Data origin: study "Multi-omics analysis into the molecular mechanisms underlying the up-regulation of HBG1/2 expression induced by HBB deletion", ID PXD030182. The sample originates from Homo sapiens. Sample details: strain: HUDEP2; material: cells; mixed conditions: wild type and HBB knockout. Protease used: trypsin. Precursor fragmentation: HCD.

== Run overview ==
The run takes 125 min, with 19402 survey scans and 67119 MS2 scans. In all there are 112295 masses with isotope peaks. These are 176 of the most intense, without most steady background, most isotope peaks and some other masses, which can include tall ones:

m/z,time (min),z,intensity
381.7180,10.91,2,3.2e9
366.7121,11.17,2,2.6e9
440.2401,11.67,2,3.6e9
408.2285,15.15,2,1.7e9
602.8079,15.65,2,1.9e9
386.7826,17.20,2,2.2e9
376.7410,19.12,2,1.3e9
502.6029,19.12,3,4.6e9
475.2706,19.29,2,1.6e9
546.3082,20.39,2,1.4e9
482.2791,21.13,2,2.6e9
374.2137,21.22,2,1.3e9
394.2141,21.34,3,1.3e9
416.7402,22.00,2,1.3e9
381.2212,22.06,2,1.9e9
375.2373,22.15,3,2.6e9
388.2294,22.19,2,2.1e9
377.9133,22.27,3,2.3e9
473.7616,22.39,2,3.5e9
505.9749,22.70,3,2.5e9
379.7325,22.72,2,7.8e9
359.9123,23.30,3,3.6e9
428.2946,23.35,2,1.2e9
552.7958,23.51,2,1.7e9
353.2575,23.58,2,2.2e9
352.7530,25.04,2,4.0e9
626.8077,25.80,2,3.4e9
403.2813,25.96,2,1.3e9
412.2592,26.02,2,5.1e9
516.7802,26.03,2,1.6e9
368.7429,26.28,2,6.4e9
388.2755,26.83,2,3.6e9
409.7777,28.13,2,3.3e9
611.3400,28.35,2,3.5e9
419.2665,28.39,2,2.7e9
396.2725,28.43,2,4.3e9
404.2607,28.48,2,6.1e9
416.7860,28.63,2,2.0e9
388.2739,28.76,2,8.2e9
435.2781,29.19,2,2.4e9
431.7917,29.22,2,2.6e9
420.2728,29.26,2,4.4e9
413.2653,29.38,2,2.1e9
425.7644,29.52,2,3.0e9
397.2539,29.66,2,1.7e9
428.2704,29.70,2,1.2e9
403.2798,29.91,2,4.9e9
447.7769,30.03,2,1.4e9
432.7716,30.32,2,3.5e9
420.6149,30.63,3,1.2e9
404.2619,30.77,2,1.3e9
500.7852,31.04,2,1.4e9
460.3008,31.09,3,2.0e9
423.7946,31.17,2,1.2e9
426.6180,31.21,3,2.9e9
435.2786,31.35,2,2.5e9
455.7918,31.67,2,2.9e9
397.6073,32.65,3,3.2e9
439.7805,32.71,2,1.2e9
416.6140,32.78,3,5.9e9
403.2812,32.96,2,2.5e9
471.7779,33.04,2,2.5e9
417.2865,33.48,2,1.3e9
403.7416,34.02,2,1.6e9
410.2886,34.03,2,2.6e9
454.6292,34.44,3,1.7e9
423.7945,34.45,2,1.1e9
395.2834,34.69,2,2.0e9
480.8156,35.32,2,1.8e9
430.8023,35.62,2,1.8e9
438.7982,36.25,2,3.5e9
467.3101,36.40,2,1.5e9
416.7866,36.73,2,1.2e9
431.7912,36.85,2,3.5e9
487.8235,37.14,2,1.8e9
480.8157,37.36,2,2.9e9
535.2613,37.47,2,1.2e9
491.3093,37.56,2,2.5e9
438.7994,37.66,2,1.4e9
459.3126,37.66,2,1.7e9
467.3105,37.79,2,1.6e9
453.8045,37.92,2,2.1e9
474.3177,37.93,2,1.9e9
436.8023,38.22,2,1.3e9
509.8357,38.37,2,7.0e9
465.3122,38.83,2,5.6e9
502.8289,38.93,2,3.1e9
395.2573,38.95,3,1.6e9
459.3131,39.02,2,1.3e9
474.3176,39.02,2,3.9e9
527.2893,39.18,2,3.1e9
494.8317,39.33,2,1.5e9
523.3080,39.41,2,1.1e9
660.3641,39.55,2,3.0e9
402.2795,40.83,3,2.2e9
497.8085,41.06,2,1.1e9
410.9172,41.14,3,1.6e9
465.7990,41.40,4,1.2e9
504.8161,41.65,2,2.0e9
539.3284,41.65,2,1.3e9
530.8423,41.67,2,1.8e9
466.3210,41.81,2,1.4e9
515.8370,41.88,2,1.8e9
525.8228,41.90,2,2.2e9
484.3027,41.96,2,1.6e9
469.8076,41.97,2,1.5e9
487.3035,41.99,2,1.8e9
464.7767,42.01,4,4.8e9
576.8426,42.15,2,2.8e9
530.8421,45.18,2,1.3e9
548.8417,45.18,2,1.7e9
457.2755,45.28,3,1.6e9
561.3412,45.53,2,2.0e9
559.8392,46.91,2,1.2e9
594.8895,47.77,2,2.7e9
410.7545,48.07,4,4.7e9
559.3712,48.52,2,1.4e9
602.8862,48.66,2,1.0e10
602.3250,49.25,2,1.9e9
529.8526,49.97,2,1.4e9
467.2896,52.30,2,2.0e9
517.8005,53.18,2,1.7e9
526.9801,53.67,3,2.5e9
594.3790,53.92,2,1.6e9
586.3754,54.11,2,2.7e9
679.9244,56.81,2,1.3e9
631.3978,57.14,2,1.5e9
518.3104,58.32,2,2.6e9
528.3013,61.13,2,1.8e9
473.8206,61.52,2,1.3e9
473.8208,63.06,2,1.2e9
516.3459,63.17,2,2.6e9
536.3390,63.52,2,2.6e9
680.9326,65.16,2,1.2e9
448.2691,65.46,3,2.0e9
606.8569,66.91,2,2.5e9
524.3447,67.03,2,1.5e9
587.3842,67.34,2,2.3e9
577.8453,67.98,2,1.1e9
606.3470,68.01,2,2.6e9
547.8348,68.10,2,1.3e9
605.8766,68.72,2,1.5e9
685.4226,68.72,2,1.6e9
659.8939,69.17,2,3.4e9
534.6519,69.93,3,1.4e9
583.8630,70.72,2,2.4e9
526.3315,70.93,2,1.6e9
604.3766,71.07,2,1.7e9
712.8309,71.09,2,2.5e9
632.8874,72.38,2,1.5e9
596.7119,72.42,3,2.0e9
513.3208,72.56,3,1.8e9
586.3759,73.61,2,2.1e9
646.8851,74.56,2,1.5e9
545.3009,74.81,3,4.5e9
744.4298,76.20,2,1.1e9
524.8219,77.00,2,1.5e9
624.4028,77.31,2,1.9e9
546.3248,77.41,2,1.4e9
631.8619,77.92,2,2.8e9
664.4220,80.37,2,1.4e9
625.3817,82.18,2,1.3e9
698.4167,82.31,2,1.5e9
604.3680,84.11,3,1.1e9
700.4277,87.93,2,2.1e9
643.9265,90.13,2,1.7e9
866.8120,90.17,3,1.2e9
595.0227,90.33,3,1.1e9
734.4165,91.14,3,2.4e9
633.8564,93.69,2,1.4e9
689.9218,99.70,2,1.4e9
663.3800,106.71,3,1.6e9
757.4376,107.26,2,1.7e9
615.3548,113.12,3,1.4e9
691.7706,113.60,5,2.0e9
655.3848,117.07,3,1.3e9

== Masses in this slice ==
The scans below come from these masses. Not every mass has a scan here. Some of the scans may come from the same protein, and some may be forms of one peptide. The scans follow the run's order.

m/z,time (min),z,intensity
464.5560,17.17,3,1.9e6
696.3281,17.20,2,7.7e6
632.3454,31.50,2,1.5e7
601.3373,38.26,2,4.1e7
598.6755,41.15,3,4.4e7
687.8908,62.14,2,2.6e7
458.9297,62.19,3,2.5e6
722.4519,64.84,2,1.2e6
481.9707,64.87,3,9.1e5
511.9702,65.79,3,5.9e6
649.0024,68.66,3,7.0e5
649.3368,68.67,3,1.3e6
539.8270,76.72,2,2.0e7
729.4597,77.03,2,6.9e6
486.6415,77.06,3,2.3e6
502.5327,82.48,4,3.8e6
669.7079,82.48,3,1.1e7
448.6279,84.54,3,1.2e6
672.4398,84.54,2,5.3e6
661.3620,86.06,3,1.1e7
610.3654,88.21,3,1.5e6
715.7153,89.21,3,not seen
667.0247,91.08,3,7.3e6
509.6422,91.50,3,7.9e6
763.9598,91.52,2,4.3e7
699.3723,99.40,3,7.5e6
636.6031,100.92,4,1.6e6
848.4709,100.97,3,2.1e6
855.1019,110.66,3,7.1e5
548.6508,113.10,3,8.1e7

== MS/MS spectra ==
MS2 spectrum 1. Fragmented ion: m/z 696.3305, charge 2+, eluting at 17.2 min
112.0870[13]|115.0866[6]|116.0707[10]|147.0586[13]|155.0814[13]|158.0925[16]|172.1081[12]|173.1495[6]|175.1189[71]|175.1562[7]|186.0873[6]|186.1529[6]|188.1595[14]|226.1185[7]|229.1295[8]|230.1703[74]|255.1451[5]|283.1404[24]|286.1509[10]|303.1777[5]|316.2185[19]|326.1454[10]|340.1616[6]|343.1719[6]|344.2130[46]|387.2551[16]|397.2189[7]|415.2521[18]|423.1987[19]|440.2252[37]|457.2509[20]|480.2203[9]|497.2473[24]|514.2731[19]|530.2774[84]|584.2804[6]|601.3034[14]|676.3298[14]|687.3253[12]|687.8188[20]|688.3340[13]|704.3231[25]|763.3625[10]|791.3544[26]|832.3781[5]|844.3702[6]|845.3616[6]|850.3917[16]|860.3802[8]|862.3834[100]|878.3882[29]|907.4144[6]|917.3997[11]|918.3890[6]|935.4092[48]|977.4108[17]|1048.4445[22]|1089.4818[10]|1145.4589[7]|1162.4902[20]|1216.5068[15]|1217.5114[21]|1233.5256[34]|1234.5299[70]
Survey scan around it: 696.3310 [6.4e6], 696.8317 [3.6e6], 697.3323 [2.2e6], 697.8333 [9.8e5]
Fragment annotation:
* 112.0870 = imm(R-NH3)
* 155.0814 = int GP
* 158.0925 = y1-NH3
* 175.1189 = y1
* 186.0873 = int GQ
* 230.1703 = whole tag
* 283.1404 = int PGQ
* 286.1509 = y2-NH3
* 303.1777 = y2
* 316.2185 = a1
* 340.1616 = int GPGQ
* 343.1719 = y3-NH3
* 344.2130 = b1
* 387.2551 = a2
* 415.2521 = b2
* 440.2252 = y4-NH3
* 457.2509 = y4
* 497.2473 = y5-NH3
* 514.2731 = y5
* 530.2774 = b3
* 584.2804 = y6-NH3
* 601.3034 = y6
* 676.3298 = a4
* 687.3253 = precursor-H2O^2+
* 687.8188 = precursor-NH3^2+
* 688.3340 = y7
* 704.3231 = b4
* 763.3625 = a5
* 791.3544 = b5
* 844.3702 = y8-H2O
* 845.3616 = y8-NH3
* 850.3917 = a6
* 860.3802 = b6-H2O
* 862.3834 = y8
* 878.3882 = b6
* 907.4144 = a7
* 917.3997 = b7-H2O
* 918.3890 = b7-NH3
* 935.4092 = b7
* 977.4108 = y9
* 1048.4445 = y10
* 1089.4818 = b9
ID: [+229.1629]-NADC[+71.0371]SSGPGQR
Probability correct: 90%

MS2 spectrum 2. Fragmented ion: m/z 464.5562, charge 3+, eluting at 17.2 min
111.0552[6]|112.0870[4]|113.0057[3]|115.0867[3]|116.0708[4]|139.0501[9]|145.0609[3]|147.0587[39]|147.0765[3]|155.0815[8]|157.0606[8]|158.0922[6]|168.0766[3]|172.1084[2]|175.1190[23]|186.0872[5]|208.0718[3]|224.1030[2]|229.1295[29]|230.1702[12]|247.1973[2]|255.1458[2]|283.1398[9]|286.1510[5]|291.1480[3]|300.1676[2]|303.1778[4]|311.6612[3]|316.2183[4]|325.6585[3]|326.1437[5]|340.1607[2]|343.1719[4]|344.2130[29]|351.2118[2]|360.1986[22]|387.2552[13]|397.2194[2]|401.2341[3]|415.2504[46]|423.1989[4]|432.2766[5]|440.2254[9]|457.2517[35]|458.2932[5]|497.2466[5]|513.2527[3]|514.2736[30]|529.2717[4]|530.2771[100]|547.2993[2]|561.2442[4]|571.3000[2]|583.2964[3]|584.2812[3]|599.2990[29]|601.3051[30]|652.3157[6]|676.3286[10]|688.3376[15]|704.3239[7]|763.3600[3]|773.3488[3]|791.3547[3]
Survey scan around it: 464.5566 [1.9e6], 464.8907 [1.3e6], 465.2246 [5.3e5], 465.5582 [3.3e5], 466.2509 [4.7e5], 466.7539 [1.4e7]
Same neutral mass as scan 1, in a different charge state and at about the same time. The peaks in common include that scan's b4, b5, y1, y2, y4, y5, y6 and y7.
Fragment annotation:
* 112.0870 = imm(R-NH3)
* 145.0609 = int SG
* 155.0815 = int GP
* 158.0922 = y1-NH3
* 175.1190 = y1
* 186.0872 = int GQ
* 229.1295 = y4^2+
* 230.1702 = whole tag
* 283.1398 = int PGQ
* 286.1510 = y2-NH3
* 303.1778 = y2
* 316.2183 = a1
* 340.1607 = int GPGQ
* 343.1719 = y3-NH3
* 344.2130 = b1
* 360.1986 = y3
* 387.2552 = a2
* 415.2504 = b2
* 440.2254 = y4-NH3
* 457.2517 = y4
* 497.2466 = y5-NH3
* 513.2527 = b3-NH3
* 514.2736 = y5
* 530.2771 = b3
* 583.2964 = y6-H2O
* 584.2812 = y6-NH3
* 601.3051 = y6
* 676.3286 = a4
* 688.3376 = y7
* 704.3239 = b4
* 763.3600 = a5
* 773.3488 = b5-H2O
* 791.3547 = b5
ID: [+229.1629]-NADC[+71.0371]SSGPGQR
Probability correct: 90%

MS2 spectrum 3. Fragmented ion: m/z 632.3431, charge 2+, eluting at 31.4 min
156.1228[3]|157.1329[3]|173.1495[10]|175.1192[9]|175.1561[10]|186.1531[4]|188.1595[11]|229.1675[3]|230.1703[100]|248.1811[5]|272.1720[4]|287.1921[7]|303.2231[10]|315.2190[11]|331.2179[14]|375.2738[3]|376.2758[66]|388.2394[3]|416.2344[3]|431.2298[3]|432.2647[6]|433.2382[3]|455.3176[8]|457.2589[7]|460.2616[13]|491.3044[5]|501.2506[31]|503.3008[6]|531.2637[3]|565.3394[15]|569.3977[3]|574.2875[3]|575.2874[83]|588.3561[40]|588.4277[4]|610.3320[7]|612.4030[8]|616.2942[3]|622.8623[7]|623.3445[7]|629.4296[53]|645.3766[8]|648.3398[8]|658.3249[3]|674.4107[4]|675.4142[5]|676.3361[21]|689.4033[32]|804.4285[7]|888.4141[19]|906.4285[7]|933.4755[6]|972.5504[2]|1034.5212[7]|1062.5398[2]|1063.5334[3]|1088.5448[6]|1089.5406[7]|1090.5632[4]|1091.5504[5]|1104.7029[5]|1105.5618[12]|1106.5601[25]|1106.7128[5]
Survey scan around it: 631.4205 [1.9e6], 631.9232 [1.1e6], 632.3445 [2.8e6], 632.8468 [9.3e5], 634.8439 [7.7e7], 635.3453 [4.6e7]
Fragment annotation:
* 230.1703 = whole tag
* 303.2231 = a1
* 331.2179 = b1
* 376.2758 = y1
* 432.2647 = a2
* 460.2616 = b2
* 491.3044 = y2
* 575.2874 = b3
* 588.3561 = y3
* 623.3445 = precursor-H2O^2+
* 648.3398 = a4
* 658.3249 = b4-H2O
* 676.3361 = b4
* 689.4033 = y4
* 804.4285 = y5
* 888.4141 = b6
* 933.4755 = y6
ID: (tmt)-TEDTPDK(tmt)
Probability correct: 99%

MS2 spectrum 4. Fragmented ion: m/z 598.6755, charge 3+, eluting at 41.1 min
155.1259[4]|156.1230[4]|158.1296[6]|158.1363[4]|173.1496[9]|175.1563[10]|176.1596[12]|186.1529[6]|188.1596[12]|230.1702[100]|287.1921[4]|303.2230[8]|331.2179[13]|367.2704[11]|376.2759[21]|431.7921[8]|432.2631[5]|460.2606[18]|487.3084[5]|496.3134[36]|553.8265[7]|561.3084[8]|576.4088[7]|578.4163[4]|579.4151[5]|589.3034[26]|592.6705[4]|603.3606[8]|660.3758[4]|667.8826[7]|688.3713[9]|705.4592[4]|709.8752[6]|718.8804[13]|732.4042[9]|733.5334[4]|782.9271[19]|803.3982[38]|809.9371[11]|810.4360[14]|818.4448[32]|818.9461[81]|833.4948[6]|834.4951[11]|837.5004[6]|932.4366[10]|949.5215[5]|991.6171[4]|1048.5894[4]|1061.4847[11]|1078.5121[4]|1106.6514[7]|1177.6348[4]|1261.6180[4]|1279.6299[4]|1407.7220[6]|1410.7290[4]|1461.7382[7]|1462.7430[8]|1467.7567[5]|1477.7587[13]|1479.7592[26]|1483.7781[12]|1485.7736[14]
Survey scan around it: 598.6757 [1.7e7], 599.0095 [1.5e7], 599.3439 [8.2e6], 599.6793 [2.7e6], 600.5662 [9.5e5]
Fragment annotation:
* 230.1702 = whole tag
* 303.2230 = a1
* 331.2179 = b1
* 367.2704 = y2^2+
* 376.2759 = y1
* 431.7921 = y3^2+
* 432.2631 = a2
* 460.2606 = b2
* 487.3084 = y4-H2O^2+
* 496.3134 = y4^2+
* 553.8265 = y5^2+
* 561.3084 = a3
* 589.3034 = b3
* 592.6705 = precursor-H2O^3+
* 603.3606 = y6^2+
* 660.3758 = a4
* 667.8826 = y7^2+
* 688.3713 = b4
* 709.8752 = b8^2+
* 732.4042 = y8^2+
* 733.5334 = y2
* 803.3982 = b5
* 932.4366 = b6
* 991.6171 = y4
* 1061.4847 = b7
* 1106.6514 = y5
ID: (tmt)-TEEVDEEK(tmt)K(tmt)
Probability correct: 99%

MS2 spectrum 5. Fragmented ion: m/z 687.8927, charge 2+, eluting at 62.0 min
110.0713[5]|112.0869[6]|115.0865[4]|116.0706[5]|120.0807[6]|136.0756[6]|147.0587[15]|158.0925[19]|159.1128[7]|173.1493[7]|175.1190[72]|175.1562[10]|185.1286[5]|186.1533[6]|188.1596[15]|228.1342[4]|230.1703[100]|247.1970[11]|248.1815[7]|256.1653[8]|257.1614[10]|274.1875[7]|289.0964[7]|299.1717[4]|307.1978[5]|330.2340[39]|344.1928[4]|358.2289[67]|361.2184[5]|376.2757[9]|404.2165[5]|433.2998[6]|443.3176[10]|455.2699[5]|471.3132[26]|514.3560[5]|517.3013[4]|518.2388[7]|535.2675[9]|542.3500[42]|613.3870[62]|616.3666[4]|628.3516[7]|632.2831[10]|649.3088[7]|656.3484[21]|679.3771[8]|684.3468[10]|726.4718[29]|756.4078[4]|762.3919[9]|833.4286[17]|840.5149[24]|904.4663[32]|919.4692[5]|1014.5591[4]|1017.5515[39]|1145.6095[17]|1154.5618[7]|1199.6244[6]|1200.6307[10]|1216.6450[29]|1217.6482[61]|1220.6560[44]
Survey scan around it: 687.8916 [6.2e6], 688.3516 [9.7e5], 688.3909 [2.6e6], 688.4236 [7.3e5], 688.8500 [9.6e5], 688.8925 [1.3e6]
Fragment annotation:
* 112.0869 = imm(R-NH3)
* 158.0925 = y1-NH3
* 175.1190 = y1
* 185.1286 = int LA
* 228.1342 = int LN
* 230.1703 = whole tag
* 256.1653 = int LAA
* 257.1614 = y2-NH3
* 274.1875 = y2
* 289.0964 = int NC[+71.0371]
* 299.1717 = int ALN
* 330.2340 = a1
* 344.1928 = y3-NH3
* 358.2289 = b1
* 361.2184 = y3
* 443.3176 = a2
* 471.3132 = b2
* 514.3560 = a3
* 518.2388 = y4-NH3
* 535.2675 = y4
* 542.3500 = b3
* 613.3870 = b4
* 632.2831 = y5-NH3
* 649.3088 = y5
* 679.3771 = precursor-NH3^2+
* 726.4718 = b5
* 762.3919 = y6
* 833.4286 = y7
* 840.5149 = b6
* 904.4663 = y8
* 1014.5591 = b7
* 1017.5515 = y9
ID: [+229.1629]-QLAALNC[+71.0371]SVR
Probability correct: 90%

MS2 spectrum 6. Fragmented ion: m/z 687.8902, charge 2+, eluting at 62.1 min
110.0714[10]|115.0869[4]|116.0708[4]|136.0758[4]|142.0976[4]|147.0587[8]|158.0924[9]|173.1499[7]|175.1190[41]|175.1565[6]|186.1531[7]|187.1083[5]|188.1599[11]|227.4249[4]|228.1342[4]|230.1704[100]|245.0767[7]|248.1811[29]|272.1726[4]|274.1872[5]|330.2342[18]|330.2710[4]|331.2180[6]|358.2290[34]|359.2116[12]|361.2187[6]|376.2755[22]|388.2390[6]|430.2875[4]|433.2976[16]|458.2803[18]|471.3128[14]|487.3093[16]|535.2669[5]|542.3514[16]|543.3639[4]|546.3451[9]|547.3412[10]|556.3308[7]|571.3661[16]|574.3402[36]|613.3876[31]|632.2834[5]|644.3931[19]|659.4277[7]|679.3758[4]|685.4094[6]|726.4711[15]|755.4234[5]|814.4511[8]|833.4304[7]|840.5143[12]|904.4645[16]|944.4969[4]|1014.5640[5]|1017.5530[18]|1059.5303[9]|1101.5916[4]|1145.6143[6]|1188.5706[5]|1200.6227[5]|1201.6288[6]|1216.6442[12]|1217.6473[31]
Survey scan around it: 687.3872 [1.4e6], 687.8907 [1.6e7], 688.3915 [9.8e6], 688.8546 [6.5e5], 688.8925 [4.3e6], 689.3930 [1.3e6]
Same precursor as scan 5 and at about the same time. The peaks in common include that scan's b7, y1, y2, y3, y4, y7, y8 and y9.
Fragment annotation:
* 158.0924 = y1-NH3
* 175.1190 = y1
* 230.1704 = whole tag
* 274.1872 = y2
* 330.2342 = a1
* 358.2290 = b1
* 361.2187 = y3
* 471.3128 = b2
* 535.2669 = y4
* 542.3514 = b3
* 613.3876 = b4
* 632.2834 = y5-NH3
* 679.3758 = precursor-NH3^2+
* 726.4711 = b5
* 833.4304 = y7
* 840.5143 = b6
* 904.4645 = y8
* 1014.5640 = b7
* 1017.5530 = y9
* 1101.5916 = b8
ID: [+229.1629]-QLAALNC[+71.0371]SVR
Probability correct: 90%
Probably co-isolated: (tmt)-EVLNEEDEVQPNGK(tmt), charge 3, m/z 686.70; its peaks: y1 376.2755, y2 433.2976, b2 458.2803, y3 547.3412, b3 571.3661, y4 644.3931, b4 685.4094, b5 814.4511

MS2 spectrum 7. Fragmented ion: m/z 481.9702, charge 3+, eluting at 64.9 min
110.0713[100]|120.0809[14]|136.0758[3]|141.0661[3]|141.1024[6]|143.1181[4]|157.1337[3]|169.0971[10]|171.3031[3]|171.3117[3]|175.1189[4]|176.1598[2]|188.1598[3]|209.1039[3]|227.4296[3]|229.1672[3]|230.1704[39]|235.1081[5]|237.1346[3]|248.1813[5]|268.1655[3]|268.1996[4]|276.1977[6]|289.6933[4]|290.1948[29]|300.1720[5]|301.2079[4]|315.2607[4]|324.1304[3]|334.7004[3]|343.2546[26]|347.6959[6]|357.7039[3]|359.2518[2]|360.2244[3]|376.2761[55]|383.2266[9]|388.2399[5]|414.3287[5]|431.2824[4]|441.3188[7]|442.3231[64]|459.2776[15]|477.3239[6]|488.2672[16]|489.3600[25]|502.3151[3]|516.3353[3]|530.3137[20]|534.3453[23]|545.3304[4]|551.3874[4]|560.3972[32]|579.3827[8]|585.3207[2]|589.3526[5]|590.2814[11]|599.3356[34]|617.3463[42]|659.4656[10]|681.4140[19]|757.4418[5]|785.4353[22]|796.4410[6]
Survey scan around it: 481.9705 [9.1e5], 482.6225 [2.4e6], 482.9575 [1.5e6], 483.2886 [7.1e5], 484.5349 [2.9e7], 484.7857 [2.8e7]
Fragment annotation:
* 230.1704 = whole tag
* 268.1655 = int PAV
* 301.2079 = b1
* 359.2518 = y1-NH3
* 376.2761 = y1
* 388.2399 = b2
* 431.2824 = a3
* 459.2776 = b3
* 489.3600 = y2
* 502.3151 = a4
* 530.3137 = b4
* 560.3972 = y3
* 589.3526 = a5
* 599.3356 = b5-H2O
* 617.3463 = b5
* 659.4656 = y4
* 757.4418 = a7
* 785.4353 = b7
ID: (tmt)-ASAASPAVALK(tmt)
Probability correct: 99%

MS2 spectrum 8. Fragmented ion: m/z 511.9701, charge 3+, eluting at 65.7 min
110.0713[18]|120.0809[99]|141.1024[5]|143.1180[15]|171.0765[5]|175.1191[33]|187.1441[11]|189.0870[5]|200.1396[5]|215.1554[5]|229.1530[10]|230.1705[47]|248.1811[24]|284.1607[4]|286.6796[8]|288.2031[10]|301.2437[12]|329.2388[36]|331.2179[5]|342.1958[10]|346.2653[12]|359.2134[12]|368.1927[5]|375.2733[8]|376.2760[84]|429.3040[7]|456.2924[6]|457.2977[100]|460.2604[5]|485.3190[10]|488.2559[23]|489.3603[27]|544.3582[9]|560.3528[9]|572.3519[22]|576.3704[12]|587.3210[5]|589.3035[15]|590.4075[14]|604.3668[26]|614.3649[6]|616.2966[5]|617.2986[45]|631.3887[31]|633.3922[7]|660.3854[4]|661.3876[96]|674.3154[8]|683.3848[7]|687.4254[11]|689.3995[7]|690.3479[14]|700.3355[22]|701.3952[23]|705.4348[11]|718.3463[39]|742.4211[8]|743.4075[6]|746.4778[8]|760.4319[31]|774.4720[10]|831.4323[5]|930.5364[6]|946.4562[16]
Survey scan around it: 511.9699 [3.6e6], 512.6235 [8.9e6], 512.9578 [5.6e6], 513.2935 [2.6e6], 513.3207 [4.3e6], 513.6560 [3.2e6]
Fragment annotation: none made
ID: no confident match

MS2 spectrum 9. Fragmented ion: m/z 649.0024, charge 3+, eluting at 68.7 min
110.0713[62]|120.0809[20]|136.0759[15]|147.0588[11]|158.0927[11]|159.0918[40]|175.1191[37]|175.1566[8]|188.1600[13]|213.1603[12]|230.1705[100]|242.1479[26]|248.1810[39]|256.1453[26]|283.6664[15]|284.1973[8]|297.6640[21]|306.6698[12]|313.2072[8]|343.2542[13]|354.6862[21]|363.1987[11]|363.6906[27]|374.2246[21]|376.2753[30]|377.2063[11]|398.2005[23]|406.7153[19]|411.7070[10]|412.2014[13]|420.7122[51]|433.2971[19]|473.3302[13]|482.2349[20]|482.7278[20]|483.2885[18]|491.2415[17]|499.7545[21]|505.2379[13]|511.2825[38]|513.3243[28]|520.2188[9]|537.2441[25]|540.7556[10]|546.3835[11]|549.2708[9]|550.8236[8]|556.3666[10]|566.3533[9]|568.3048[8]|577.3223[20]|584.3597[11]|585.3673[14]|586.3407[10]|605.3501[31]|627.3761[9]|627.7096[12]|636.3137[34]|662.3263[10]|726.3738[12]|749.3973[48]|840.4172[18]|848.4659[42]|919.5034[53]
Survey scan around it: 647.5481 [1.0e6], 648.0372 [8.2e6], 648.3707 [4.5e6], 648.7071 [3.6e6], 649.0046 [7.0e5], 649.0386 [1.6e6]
Fragment annotation:
* 110.0713 = imm(H)
* 158.0927 = y1-NH3
* 159.0918 = imm(W)
* 175.1191 = y1
* 213.1603 = int VL
* 230.1705 = whole tag
* 256.1453 = b3^2+
* 284.1973 = int AVL
* 297.6640 = b4-H2O^2+
* 306.6698 = b4^2+
* 354.6862 = b5-H2O^2+
* 363.1987 = y3
* 363.6906 = b5^2+
* 374.2246 = b2
* 411.7070 = b6-H2O^2+
* 412.2014 = b6-NH3^2+
* 420.7122 = b6^2+
* 483.2885 = a3
* 505.2379 = b7-NH3^2+
* 511.2825 = b3
* 520.2188 = y4-NH3
* 537.2441 = y4
* 540.7556 = b8-NH3^2+
* 549.2708 = b8^2+
* 636.3137 = y5
* 726.3738 = b5
* 749.3973 = y6
* 840.4172 = b6
* 848.4659 = y7
* 919.5034 = y8
ID: [+229.1629]-SGHTNNWAVLVC[+71.0371]TSR
Probability correct: 90%

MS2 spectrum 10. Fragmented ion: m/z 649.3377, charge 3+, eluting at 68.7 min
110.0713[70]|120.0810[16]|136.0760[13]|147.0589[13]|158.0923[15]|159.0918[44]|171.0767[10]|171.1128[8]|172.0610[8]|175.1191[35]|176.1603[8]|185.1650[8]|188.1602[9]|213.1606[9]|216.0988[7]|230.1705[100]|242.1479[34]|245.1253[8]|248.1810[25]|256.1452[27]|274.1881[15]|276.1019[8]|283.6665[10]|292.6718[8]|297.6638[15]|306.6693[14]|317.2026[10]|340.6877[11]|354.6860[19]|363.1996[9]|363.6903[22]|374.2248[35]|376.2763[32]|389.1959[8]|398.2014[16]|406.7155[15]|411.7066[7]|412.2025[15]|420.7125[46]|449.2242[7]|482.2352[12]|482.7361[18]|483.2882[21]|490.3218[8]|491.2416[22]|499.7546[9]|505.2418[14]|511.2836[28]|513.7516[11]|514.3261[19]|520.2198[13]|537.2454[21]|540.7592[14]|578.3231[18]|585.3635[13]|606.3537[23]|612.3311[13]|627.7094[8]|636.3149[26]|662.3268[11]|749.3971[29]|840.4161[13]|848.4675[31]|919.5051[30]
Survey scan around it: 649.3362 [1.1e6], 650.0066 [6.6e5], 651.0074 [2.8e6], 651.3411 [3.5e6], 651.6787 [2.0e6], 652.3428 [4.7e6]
Fragment annotation:
* 110.0713 = imm(H)
* 158.0923 = y1-NH3
* 159.0918 = imm(W)
* 171.1128 = int AV
* 175.1191 = y1
* 185.1650 = int VL-CO
* 213.1606 = int VL
* 216.0988 = int TN
* 230.1705 = whole tag
* 245.1253 = y2-NH3
* 256.1452 = b3^2+
* 276.1019 = int C[+71.0371]T
* 297.6638 = b4-H2O^2+
* 306.6693 = b4^2+
* 317.2026 = b1
* 354.6860 = b5-H2O^2+
* 363.1996 = y3
* 363.6903 = b5^2+
* 374.2248 = b2
* 411.7066 = b6-H2O^2+
* 412.2025 = b6-NH3^2+
* 420.7125 = b6^2+
* 483.2882 = a3
* 505.2418 = b7-NH3^2+
* 511.2836 = b3
* 513.7516 = b7^2+
* 520.2198 = y4-NH3
* 537.2454 = y4
* 540.7592 = b8-NH3^2+
* 612.3311 = b4
* 636.3149 = y5
* 749.3971 = y6
* 840.4161 = b6
* 848.4675 = y7
* 919.5051 = y8
ID: [+229.1629]-SGHTNNWAVLVC[+71.0371]TSR as its M+1 isotope
Probability correct: 90%

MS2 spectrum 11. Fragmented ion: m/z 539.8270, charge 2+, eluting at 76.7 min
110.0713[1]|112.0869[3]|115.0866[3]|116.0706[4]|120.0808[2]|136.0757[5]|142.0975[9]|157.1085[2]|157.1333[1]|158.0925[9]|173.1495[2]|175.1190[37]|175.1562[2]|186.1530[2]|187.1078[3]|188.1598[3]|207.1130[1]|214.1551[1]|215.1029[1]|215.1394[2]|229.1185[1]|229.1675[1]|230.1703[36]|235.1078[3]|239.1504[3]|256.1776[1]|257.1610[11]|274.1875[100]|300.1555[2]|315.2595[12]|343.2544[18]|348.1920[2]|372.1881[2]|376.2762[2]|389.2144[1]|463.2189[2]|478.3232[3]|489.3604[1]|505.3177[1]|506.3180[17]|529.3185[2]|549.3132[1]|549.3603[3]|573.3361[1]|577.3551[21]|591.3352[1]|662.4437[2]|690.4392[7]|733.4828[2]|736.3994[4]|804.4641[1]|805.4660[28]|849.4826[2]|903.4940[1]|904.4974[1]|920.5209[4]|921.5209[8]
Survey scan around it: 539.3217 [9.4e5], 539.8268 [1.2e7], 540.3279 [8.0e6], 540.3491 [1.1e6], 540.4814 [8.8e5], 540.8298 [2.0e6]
Fragment annotation:
* 112.0869 = imm(R-NH3)
* 136.0757 = imm(Y)
* 157.1085 = y1-H2O
* 158.0925 = y1-NH3
* 175.1190 = y1
* 187.1078 = int DV-CO
* 207.1130 = int YA-CO
* 215.1029 = int DV
* 229.1185 = int LD
* 230.1703 = whole tag
* 235.1078 = int YA
* 256.1776 = y2-H2O
* 257.1610 = y2-NH3
* 274.1875 = y2
* 300.1555 = int ALD
* 315.2595 = a1
* 343.2544 = b1
* 348.1920 = int YAL
* 372.1881 = y3-NH3
* 389.2144 = y3
* 463.2189 = int YALD
* 478.3232 = a2
* 506.3180 = b2
* 549.3603 = a3
* 573.3361 = y5
* 577.3551 = b3
* 662.4437 = a4
* 690.4392 = b4
* 736.3994 = y6
* 805.4660 = b5
ID: (tmt)-LYALDVR
Probability correct: 99%

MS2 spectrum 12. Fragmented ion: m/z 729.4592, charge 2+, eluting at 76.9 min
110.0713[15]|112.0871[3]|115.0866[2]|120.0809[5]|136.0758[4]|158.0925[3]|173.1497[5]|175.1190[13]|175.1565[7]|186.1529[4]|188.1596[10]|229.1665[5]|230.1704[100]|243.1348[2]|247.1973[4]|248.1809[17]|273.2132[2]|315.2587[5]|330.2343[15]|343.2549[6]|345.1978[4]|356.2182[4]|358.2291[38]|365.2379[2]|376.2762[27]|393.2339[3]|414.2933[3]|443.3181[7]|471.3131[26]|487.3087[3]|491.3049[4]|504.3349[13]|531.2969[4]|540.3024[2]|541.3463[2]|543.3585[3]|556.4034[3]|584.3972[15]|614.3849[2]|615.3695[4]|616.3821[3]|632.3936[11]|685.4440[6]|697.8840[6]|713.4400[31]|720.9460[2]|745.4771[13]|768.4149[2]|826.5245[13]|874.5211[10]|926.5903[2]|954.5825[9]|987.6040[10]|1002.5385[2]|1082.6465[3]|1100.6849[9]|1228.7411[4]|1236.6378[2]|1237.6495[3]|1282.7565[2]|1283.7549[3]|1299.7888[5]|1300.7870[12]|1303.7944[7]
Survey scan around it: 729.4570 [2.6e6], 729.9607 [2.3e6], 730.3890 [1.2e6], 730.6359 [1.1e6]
Fragment annotation:
* 230.1704 = whole tag
* 243.1348 = int LE
* 330.2343 = a1
* 356.2182 = int LLE
* 358.2291 = b1
* 376.2762 = y1
* 443.3181 = a2
* 471.3131 = b2
* 487.3087 = y2-NH3
* 504.3349 = y2
* 556.4034 = a3
* 584.3972 = b3
* 614.3849 = y3-H2O
* 615.3695 = y3-NH3
* 632.3936 = y3
* 685.4440 = a4
* 713.4400 = b4
* 720.9460 = precursor-NH3^2+
* 745.4771 = y4
* 826.5245 = b5
* 874.5211 = y5
* 926.5903 = a6
* 954.5825 = b6
* 987.6040 = y6
* 1082.6465 = b7
* 1100.6849 = y7
ID: (tmt)-QLLELQQK(tmt)
Probability correct: 99%

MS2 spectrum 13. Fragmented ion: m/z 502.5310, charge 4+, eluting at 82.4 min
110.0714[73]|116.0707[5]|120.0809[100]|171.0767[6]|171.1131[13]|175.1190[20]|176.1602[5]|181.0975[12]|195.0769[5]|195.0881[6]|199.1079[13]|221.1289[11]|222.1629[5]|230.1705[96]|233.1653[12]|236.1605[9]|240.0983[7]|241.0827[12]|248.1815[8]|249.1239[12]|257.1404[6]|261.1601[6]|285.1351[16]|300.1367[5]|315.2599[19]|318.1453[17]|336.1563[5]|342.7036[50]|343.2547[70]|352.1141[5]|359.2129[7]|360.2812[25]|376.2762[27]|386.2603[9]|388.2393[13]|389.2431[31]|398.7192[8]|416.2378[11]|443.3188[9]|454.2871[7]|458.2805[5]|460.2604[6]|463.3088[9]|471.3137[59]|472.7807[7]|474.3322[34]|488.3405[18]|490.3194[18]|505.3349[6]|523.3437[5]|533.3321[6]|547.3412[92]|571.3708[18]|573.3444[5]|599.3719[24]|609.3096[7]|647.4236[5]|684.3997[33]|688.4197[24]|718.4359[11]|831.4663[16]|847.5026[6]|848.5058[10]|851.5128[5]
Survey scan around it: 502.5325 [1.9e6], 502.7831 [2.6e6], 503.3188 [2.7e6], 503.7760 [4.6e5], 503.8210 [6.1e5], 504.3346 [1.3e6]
Fragment annotation:
* 110.0714 = imm(H)
* 120.0809 = imm(F)
* 195.0881 = int HG
* 221.1289 = int TF-CO
* 230.1705 = whole tag
* 233.1653 = int FL-CO
* 249.1239 = int TF
* 257.1404 = int FH-CO
* 261.1601 = int FL
* 285.1351 = int FH
* 315.2599 = a1
* 318.1453 = int STF-H2O
* 336.1563 = int STF
* 342.7036 = y4^2+
* 343.2547 = b1
* 376.2762 = y1
* 416.2378 = y5^2+
* 443.3188 = a2
* 454.2871 = b2-NH3
* 471.3137 = b2
* 472.7807 = y6^2+
* 490.3194 = y2
* 547.3412 = y3
* 599.3719 = b3
* 684.3997 = y4
* 831.4663 = y5
ID: (tmt)-LQQESTFLFHGNK(tmt)
Probability correct: 99%

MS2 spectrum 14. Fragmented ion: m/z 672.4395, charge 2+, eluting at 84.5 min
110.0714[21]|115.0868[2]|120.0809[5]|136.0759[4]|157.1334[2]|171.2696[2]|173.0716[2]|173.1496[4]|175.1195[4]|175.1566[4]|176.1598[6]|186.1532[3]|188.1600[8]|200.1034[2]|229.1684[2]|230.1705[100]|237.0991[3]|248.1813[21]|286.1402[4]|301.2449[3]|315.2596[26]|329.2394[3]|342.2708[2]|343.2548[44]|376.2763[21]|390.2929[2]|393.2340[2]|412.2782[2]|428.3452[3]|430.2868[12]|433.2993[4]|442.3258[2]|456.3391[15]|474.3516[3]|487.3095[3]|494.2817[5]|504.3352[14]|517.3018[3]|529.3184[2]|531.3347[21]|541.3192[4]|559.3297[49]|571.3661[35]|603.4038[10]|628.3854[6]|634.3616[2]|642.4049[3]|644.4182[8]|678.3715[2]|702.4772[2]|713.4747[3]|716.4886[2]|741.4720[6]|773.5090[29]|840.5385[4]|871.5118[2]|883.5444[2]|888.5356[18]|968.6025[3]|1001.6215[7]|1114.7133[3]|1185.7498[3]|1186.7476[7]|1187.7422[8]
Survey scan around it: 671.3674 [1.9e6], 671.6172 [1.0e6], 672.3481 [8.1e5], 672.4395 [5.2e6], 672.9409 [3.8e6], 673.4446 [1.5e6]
Fragment annotation:
* 230.1705 = whole tag
* 286.1402 = int IN(deam)G
* 315.2596 = a1
* 343.2548 = b1
* 376.2763 = y1
* 428.3452 = a2
* 456.3391 = b2
* 487.3095 = y2-NH3
* 504.3352 = y2
* 571.3661 = b3
* 603.4038 = y3
* 628.3854 = b4
* 713.4747 = a5
* 716.4886 = y4
* 741.4720 = b5
* 773.5090 = y5
* 840.5385 = b6
* 871.5118 = y6-NH3
* 888.5356 = y6
* 968.6025 = b7
* 1001.6215 = y7
ID: (tmt)-IIN(deam)GIVQK(tmt)
Probability correct: 99%

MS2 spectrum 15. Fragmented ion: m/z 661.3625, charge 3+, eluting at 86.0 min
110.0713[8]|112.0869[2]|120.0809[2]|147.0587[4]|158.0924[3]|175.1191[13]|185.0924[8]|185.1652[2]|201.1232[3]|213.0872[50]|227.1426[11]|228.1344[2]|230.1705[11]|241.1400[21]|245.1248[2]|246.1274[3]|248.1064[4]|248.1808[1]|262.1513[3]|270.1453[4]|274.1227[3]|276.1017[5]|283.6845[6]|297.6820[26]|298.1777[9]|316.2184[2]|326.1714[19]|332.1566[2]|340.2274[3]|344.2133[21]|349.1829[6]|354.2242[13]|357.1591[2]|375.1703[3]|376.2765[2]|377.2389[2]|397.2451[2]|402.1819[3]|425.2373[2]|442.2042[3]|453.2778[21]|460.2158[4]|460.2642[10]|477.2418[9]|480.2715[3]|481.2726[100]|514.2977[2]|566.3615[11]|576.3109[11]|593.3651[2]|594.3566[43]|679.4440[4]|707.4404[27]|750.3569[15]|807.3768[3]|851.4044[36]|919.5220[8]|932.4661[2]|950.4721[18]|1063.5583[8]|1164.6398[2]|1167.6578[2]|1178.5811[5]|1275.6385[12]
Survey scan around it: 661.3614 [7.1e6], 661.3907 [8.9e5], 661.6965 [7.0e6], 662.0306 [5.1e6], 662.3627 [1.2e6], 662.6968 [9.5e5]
Fragment annotation:
* 110.0713 = imm(H)
* 112.0869 = imm(R-NH3)
* 158.0924 = y1-NH3
* 175.1191 = y1
* 185.0924 = int PD-CO
* 201.1232 = int VT
* 213.0872 = int PD
* 228.1344 = int VQ
* 230.1705 = whole tag
* 241.1400 = b2^2+
* 245.1248 = y2-NH3
* 246.1274 = int C[+71.0371]V-CO
* 248.1064 = int TC[+71.0371]-CO
* 262.1513 = y2
* 274.1227 = int C[+71.0371]V
* 276.1017 = int TC[+71.0371]
* 297.6820 = b3^2+
* 316.2184 = a1
* 326.1714 = int LPD
* 332.1566 = y3-NH3
* 344.2133 = b1
* 349.1829 = y3
* 354.2242 = b4^2+
* 357.1591 = int VTC[+71.0371]-H2O
* 375.1703 = int VTC[+71.0371]
* 402.1819 = int C[+71.0371]VQ
* 425.2373 = int PDIV
* 453.2778 = a2
* 460.2158 = y4-NH3
* 460.2642 = b6^2+
* 477.2418 = y4
* 481.2726 = b2
* 566.3615 = a3
* 576.3109 = y5
* 594.3566 = b3
* 679.4440 = a4
* 707.4404 = b4
* 750.3569 = y6
* 851.4044 = y7
* 919.5220 = b6
* 932.4661 = y8-H2O
* 950.4721 = y8
* 1063.5583 = y9
* 1178.5811 = y10
* 1275.6385 = y11
ID: [+229.1629]-NHLLPDIVTC[+71.0371]VQSSR
Probability correct: 90%

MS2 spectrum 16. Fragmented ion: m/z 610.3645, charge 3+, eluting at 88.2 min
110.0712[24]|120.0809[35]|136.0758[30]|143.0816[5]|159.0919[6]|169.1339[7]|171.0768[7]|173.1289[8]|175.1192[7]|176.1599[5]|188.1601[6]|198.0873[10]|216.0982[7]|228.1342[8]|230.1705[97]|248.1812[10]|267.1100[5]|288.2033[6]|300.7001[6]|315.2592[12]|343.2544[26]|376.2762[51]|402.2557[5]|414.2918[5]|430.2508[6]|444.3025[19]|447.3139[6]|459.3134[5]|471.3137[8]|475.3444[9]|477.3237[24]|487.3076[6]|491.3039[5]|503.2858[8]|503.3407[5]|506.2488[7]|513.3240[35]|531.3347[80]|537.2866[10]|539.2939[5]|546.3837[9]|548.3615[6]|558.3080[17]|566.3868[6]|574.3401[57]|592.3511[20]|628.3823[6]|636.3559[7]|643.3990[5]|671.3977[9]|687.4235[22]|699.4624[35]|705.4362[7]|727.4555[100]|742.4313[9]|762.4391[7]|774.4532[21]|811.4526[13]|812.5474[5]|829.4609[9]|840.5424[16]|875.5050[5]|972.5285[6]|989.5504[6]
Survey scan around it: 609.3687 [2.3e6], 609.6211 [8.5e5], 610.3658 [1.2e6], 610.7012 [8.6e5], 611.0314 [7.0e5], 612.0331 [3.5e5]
Fragment annotation:
* 143.0816 = int TS(-h2o)-CO
* 171.0768 = int TS(-h2o)
* 198.0873 = int NT-H2O
* 216.0982 = int NT
* 228.1342 = int IN
* 230.1705 = whole tag
* 315.2592 = a1
* 343.2544 = b1
* 376.2762 = y1
* 444.3025 = b2
* 459.3134 = y2-H2O
* 477.3237 = y2
* 503.3407 = a3
* 513.3240 = b3-H2O
* 531.3347 = b3
* 574.3401 = y3-H2O
* 592.3511 = y3
* 628.3823 = b4
* 687.4235 = y4-H2O
* 699.4624 = a5
* 705.4362 = y4
* 727.4555 = b5
* 774.4532 = y5
* 812.5474 = a6
* 840.5424 = b6
* 875.5050 = y6
* 972.5285 = y7-NH3
* 989.5504 = y7
ID: (tmt)-LTSPVINTS(-h2o)LDTK(tmt)
Probability correct: 55%
Runners-up: (tmt)-LTSPVINTSLD(-h2o)TK(tmt) (prob. 30%)

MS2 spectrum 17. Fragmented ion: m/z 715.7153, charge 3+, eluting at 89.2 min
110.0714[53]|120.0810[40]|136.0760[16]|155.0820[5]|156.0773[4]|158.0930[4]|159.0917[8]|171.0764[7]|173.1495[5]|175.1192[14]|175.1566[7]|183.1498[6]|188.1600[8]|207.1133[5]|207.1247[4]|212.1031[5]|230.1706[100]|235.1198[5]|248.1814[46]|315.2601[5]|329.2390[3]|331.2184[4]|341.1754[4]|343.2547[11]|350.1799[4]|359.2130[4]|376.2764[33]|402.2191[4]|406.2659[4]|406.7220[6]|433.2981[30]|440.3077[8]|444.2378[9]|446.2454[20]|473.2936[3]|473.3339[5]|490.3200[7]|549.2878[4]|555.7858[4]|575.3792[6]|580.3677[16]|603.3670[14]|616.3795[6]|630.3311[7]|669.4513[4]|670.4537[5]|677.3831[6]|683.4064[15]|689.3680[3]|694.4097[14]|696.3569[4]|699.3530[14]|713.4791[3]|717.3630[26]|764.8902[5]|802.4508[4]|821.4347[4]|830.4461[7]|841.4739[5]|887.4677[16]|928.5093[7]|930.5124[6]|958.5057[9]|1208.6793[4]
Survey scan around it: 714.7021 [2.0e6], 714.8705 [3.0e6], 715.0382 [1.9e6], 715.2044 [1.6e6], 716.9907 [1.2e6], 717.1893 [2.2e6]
Fragment annotation:
* 120.0810 = imm(F)
* 230.1706 = whole tag
* 331.2184 = b1
* 376.2764 = y1
* 433.2981 = y2
* 446.2454 = b2
* 580.3677 = y3
* 630.3311 = b4
* 677.3831 = y4-NH3
* 689.3680 = a5
* 694.4097 = y4
* 699.3530 = b5-H2O
* 717.3630 = b5
* 802.4508 = a6
* 830.4461 = b6
* 841.4739 = y5
* 887.4677 = b7
* 928.5093 = y6
* 930.5124 = a8
* 958.5057 = b8
ID: (tmt)-TDPSSLGATSASFNFGK(tmt)
Probability correct: 99%

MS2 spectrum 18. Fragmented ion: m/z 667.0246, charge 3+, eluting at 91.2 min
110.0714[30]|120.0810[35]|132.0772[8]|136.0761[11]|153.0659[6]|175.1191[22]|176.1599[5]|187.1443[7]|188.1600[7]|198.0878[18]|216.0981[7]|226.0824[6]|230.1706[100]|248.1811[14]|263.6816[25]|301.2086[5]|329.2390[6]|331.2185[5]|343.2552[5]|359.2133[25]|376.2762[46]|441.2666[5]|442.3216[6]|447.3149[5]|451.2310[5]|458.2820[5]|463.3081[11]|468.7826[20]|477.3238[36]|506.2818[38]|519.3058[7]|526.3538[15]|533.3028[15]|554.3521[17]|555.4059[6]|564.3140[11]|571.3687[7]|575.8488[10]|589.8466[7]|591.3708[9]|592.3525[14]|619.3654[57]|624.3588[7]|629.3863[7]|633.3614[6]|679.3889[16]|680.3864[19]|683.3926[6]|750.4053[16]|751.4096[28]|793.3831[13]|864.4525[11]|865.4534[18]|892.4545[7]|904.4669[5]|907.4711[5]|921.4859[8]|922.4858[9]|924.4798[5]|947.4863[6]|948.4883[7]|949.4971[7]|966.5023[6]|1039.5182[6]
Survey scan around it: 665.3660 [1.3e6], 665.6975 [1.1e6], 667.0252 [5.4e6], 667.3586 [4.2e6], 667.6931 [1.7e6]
Fragment annotation:
* 120.0810 = imm(F)
* 230.1706 = whole tag
* 331.2185 = a1
* 359.2133 = b1
* 376.2762 = y1
* 477.3238 = y2
* 506.2818 = b2
* 591.3708 = a3
* 592.3525 = y3
* 619.3654 = b3
* 679.3889 = y4
* 750.4053 = b4
* 864.4525 = b5
* 904.4669 = y6-NH3
* 921.4859 = y6
* 922.4858 = y6 13C
* 947.4863 = b6-H2O
ID: (tmt)-EFLMNTLNQSDTK(tmt)
Probability correct: 99%

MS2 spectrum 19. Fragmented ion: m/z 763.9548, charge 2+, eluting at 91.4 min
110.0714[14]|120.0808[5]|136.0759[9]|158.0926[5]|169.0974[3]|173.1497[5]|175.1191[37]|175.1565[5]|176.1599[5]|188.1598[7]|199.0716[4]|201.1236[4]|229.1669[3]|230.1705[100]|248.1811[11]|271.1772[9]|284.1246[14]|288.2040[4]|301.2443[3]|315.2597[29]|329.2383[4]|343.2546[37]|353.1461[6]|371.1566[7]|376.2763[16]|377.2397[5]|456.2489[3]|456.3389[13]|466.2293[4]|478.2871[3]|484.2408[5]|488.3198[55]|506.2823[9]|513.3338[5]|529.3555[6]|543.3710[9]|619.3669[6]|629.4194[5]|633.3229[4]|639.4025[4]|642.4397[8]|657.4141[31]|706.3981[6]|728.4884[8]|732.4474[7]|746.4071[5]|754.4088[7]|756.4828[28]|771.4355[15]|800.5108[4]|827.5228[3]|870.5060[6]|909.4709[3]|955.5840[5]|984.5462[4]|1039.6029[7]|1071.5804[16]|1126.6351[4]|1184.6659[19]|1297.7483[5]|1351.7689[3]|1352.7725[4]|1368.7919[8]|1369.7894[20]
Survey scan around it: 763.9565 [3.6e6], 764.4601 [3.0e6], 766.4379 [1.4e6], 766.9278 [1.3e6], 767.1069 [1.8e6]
Fragment annotation:
* 158.0926 = y1-NH3
* 169.0974 = int PA
* 175.1191 = y1
* 201.1236 = int IS
* 230.1705 = whole tag
* 271.1772 = y2-NH3
* 284.1246 = int PAD
* 288.2040 = y2
* 315.2597 = a1
* 343.2546 = b1
* 371.1566 = int PADS
* 456.3389 = b2
* 484.2408 = int PADSL
* 488.3198 = y4
* 543.3710 = b3
* 629.4194 = a4
* 639.4025 = b4-H2O
* 657.4141 = b4
* 728.4884 = a5
* 754.4088 = y7-NH3
* 756.4828 = b5
* 771.4355 = y7
* 870.5060 = y8
* 984.5462 = y9
* 1039.6029 = b8
* 1071.5804 = y10
* 1126.6351 = b9
* 1184.6659 = y11
ID: (tmt)-IISNVPADSLIR
Probability correct: 90%

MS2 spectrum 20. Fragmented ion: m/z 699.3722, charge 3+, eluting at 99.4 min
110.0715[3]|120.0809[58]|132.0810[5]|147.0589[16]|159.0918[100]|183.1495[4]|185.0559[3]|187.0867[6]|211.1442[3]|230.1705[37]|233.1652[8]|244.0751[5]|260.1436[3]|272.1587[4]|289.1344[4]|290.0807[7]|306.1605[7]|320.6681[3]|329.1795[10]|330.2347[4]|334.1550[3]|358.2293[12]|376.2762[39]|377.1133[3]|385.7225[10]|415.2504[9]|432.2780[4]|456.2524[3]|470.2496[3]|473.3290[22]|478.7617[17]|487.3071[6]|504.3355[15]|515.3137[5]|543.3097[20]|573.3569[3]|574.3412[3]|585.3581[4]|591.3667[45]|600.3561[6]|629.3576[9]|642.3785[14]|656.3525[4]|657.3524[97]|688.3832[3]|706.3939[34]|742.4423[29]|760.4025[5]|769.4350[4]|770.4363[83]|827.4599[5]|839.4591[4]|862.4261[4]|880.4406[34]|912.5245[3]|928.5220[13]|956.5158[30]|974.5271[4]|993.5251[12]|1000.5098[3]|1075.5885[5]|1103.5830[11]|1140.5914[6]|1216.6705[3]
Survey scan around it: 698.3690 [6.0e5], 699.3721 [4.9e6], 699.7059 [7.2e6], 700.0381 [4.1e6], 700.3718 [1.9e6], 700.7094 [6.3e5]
Fragment annotation:
* 120.0809 = imm(F)
* 159.0918 = imm(W)
* 230.1705 = whole tag
* 290.0807 = int C[+71.0371]D
* 306.1605 = int WF-CO
* 330.2347 = a1
* 334.1550 = int WF
* 358.2293 = b1
* 376.2762 = y1
* 377.1133 = int C[+71.0371]DS
* 415.2504 = b2
* 487.3071 = y2-NH3
* 504.3355 = y2
* 515.3137 = a3
* 543.3097 = b3
* 573.3569 = y3-H2O
* 574.3412 = y3-NH3
* 591.3667 = y3
* 629.3576 = a4
* 657.3524 = b4
* 688.3832 = y4-H2O
* 706.3939 = y4
* 742.4423 = a5
* 770.4363 = b5
* 862.4261 = y5-H2O
* 880.4406 = y5
* 928.5220 = a6
* 956.5158 = b6
* 993.5251 = y6
* 1075.5885 = a7
* 1103.5830 = b7
* 1140.5914 = y7
* 1216.6705 = b8
ID: [+229.1629]-QGQNLWFLC[+71.0371]DSQK[+229.1629]
Probability correct: 90%

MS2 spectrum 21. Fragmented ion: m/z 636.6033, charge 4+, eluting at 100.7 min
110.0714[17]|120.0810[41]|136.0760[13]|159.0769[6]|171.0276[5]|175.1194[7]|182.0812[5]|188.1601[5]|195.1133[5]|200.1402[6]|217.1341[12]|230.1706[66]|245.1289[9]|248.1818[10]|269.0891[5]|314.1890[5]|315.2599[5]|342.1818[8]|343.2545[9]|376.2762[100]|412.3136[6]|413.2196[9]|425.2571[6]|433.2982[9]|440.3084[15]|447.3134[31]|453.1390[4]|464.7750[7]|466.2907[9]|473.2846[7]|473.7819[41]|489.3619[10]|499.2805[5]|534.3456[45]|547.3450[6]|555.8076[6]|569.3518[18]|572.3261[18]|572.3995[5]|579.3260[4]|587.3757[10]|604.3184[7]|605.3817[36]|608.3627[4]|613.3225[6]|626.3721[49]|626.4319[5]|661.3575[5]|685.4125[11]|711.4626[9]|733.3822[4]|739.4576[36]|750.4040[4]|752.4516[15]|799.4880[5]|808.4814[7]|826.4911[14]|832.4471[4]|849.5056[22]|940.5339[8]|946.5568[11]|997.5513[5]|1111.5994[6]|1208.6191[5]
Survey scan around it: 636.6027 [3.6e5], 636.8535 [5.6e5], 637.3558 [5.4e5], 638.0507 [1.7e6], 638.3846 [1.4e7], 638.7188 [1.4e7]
Fragment annotation:
* 120.0810 = imm(F)
* 159.0769 = int SA
* 195.1133 = int PP
* 217.1341 = int PF-CO
* 230.1706 = whole tag
* 245.1289 = int PF
* 342.1818 = int PPF
* 376.2762 = y1
* 412.3136 = a2
* 413.2196 = int APPF
* 425.2571 = y6^2+
* 440.3084 = b2
* 447.3134 = y2
* 464.7750 = y7-H2O^2+
* 473.7819 = y7^2+
* 534.3456 = y3
* 569.3518 = b3
* 587.3757 = y4-H2O
* 605.3817 = y4
* 608.3627 = b4-H2O
* 626.3721 = b4
* 711.4626 = a5
* 739.4576 = b5
* 752.4516 = y5
* 808.4814 = b6-H2O
* 826.4911 = b6
* 849.5056 = y6
* 940.5339 = b7
* 946.5568 = y7
* 997.5513 = b8
* 1111.5994 = b9
* 1208.6191 = b10-NH3
ID: (tmt)-PLEGLSNGNNITSAPPFASAK(tmt)
Probability correct: 99%

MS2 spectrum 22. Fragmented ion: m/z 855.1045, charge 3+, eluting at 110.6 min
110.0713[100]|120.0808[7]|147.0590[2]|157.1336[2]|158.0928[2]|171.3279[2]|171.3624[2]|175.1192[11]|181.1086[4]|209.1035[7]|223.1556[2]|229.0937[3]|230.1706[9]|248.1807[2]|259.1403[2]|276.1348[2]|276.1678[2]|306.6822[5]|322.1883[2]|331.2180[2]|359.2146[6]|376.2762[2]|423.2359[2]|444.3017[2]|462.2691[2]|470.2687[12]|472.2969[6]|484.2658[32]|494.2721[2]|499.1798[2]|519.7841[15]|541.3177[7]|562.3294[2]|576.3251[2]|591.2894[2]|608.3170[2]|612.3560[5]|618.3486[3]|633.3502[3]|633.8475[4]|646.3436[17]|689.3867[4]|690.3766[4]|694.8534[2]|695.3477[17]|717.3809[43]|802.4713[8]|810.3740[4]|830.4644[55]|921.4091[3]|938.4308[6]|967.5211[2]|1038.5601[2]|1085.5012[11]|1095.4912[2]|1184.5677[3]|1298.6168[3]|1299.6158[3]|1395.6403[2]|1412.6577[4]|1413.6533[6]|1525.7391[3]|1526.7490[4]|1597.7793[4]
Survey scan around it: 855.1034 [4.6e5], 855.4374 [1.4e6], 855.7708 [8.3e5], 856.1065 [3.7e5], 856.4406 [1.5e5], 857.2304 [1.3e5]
Fragment annotation:
* 110.0713 = imm(H)
* 120.0808 = imm(F)
* 158.0928 = y1-NH3
* 175.1192 = y1
* 181.1086 = int HA-CO
* 209.1035 = int HA
* 229.0937 = int NN
* 230.1706 = whole tag
* 259.1403 = y2-NH3
* 276.1348 = int FQ
* 276.1678 = y2
* 322.1883 = int ALH
* 331.2180 = a1
* 359.2146 = b1
* 423.2359 = y3
* 444.3017 = a2
* 472.2969 = b2
* 484.2658 = b6^2+
* 494.2721 = y4
* 519.7841 = b7^2+
* 576.3251 = b8^2+
* 591.2894 = y5-NH3
* 608.3170 = y5
* 618.3486 = a3
* 633.3502 = b9^2+
* 633.8475 = b9^2+ 13C
* 646.3436 = b3
* 689.3867 = a4
* 695.3477 = y6
* 717.3809 = b4
* 802.4713 = a5
* 810.3740 = y7
* 830.4644 = b5
* 921.4091 = y8-NH3
* 938.4308 = y8
* 967.5211 = b6
* 1038.5601 = b7
* 1085.5012 = y9
* 1184.5677 = y10
* 1298.6168 = y11
* 1299.6158 = y11 13C
* 1395.6403 = y12-NH3
* 1412.6577 = y12
* 1525.7391 = y13
* 1526.7490 = y13 13C
ID: [+229.1629]-ELC[+71.0371]ALHALNNVFQDSNAFTR
Probability correct: 90%

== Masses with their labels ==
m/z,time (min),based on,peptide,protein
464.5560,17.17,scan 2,[+229.1629]-NADC[+71.0371]SSGPGQR,NTPCR
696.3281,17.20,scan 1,[+229.1629]-NADC[+71.0371]SSGPGQR,NTPCR
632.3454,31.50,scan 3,(tmt)-TEDTPDK(tmt),NUP50
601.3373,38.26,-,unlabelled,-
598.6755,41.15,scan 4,(tmt)-TEEVDEEK(tmt)K(tmt),BAZ1B
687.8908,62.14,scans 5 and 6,[+229.1629]-QLAALNC[+71.0371]SVR,NUP50
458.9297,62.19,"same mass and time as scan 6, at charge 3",[+229.1629]-QLAALNC[+71.0371]SVR,NUP50
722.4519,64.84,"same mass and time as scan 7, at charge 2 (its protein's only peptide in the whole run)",(tmt)-ASAASPAVALK(tmt),LNX2 (rests on one peptide)
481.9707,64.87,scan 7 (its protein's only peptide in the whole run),(tmt)-ASAASPAVALK(tmt),LNX2 (rests on one peptide)
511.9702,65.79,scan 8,unlabelled,-
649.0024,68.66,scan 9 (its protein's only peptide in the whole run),[+229.1629]-SGHTNNWAVLVC[+71.0371]TSR,PIGK (rests on one peptide)
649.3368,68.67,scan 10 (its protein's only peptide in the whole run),[+229.1629]-SGHTNNWAVLVC[+71.0371]TSR as its M+1 isotope,PIGK (rests on one peptide)
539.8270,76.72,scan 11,(tmt)-LYALDVR,PCF11
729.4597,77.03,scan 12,(tmt)-QLLELQQK(tmt),PCF11
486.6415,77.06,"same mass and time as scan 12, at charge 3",(tmt)-QLLELQQK(tmt),PCF11
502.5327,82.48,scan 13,(tmt)-LQQESTFLFHGNK(tmt),NUP50
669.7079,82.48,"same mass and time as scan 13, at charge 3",(tmt)-LQQESTFLFHGNK(tmt),NUP50
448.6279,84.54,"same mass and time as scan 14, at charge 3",(tmt)-IIN(deam)GIVQK(tmt),PCF11
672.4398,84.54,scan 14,(tmt)-IIN(deam)GIVQK(tmt),PCF11
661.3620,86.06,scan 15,[+229.1629]-NHLLPDIVTC[+71.0371]VQSSR,NTPCR
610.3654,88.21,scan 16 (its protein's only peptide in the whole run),(tmt)-LTSPVINTS(-h2o)LDTK(tmt) (site uncertain),ANKRD13A (rests on one peptide)
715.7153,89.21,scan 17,(tmt)-TDPSSLGATSASFNFGK(tmt),NUP50
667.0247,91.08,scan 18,(tmt)-EFLMNTLNQSDTK(tmt),PCF11
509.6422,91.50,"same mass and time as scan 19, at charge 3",(tmt)-IISNVPADSLIR,BAZ1B
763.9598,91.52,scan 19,(tmt)-IISNVPADSLIR,BAZ1B
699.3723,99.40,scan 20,[+229.1629]-QGQNLWFLC[+71.0371]DSQK[+229.1629],BAZ1B
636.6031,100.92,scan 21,(tmt)-PLEGLSNGNNITSAPPFASAK(tmt),NUP50
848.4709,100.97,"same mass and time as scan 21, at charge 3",(tmt)-PLEGLSNGNNITSAPPFASAK(tmt),NUP50
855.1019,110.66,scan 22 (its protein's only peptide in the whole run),[+229.1629]-ELC[+71.0371]ALHALNNVFQDSNAFTR,JOSD1 (rests on one peptide)
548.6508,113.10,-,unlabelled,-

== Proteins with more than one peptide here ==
- Scans 1, 2 and 15: 2 peptides of Cancer-related nucleoside-triphosphatase (NTPCR, Q9BSD7). These scans cover residues 98-108 and 175-189 of its 190 residues.
- Scans 3, 5, 6, 13, 17 and 21: 5 peptides of Nuclear pore complex protein Nup50 (NUP50, Q9UKX7). These scans cover residues 84-104, 159-168, 230-249 and 259-275 of its 468 residues.
- Scans 4, 19 and 20: 3 peptides of Tyrosine-protein kinase BAZ1B (BAZ1B, Q9UIG0). These scans cover residues 232-243, 986-998 and 1130-1138 of its 1483 residues.
- Scans 11, 12, 14 and 18: 4 peptides of Pre-mRNA cleavage complex 2 protein Pcf11 (PCF11, O94913). These scans cover residues 131-137, 214-221, 316-328 and 449-456 of its 1555 residues.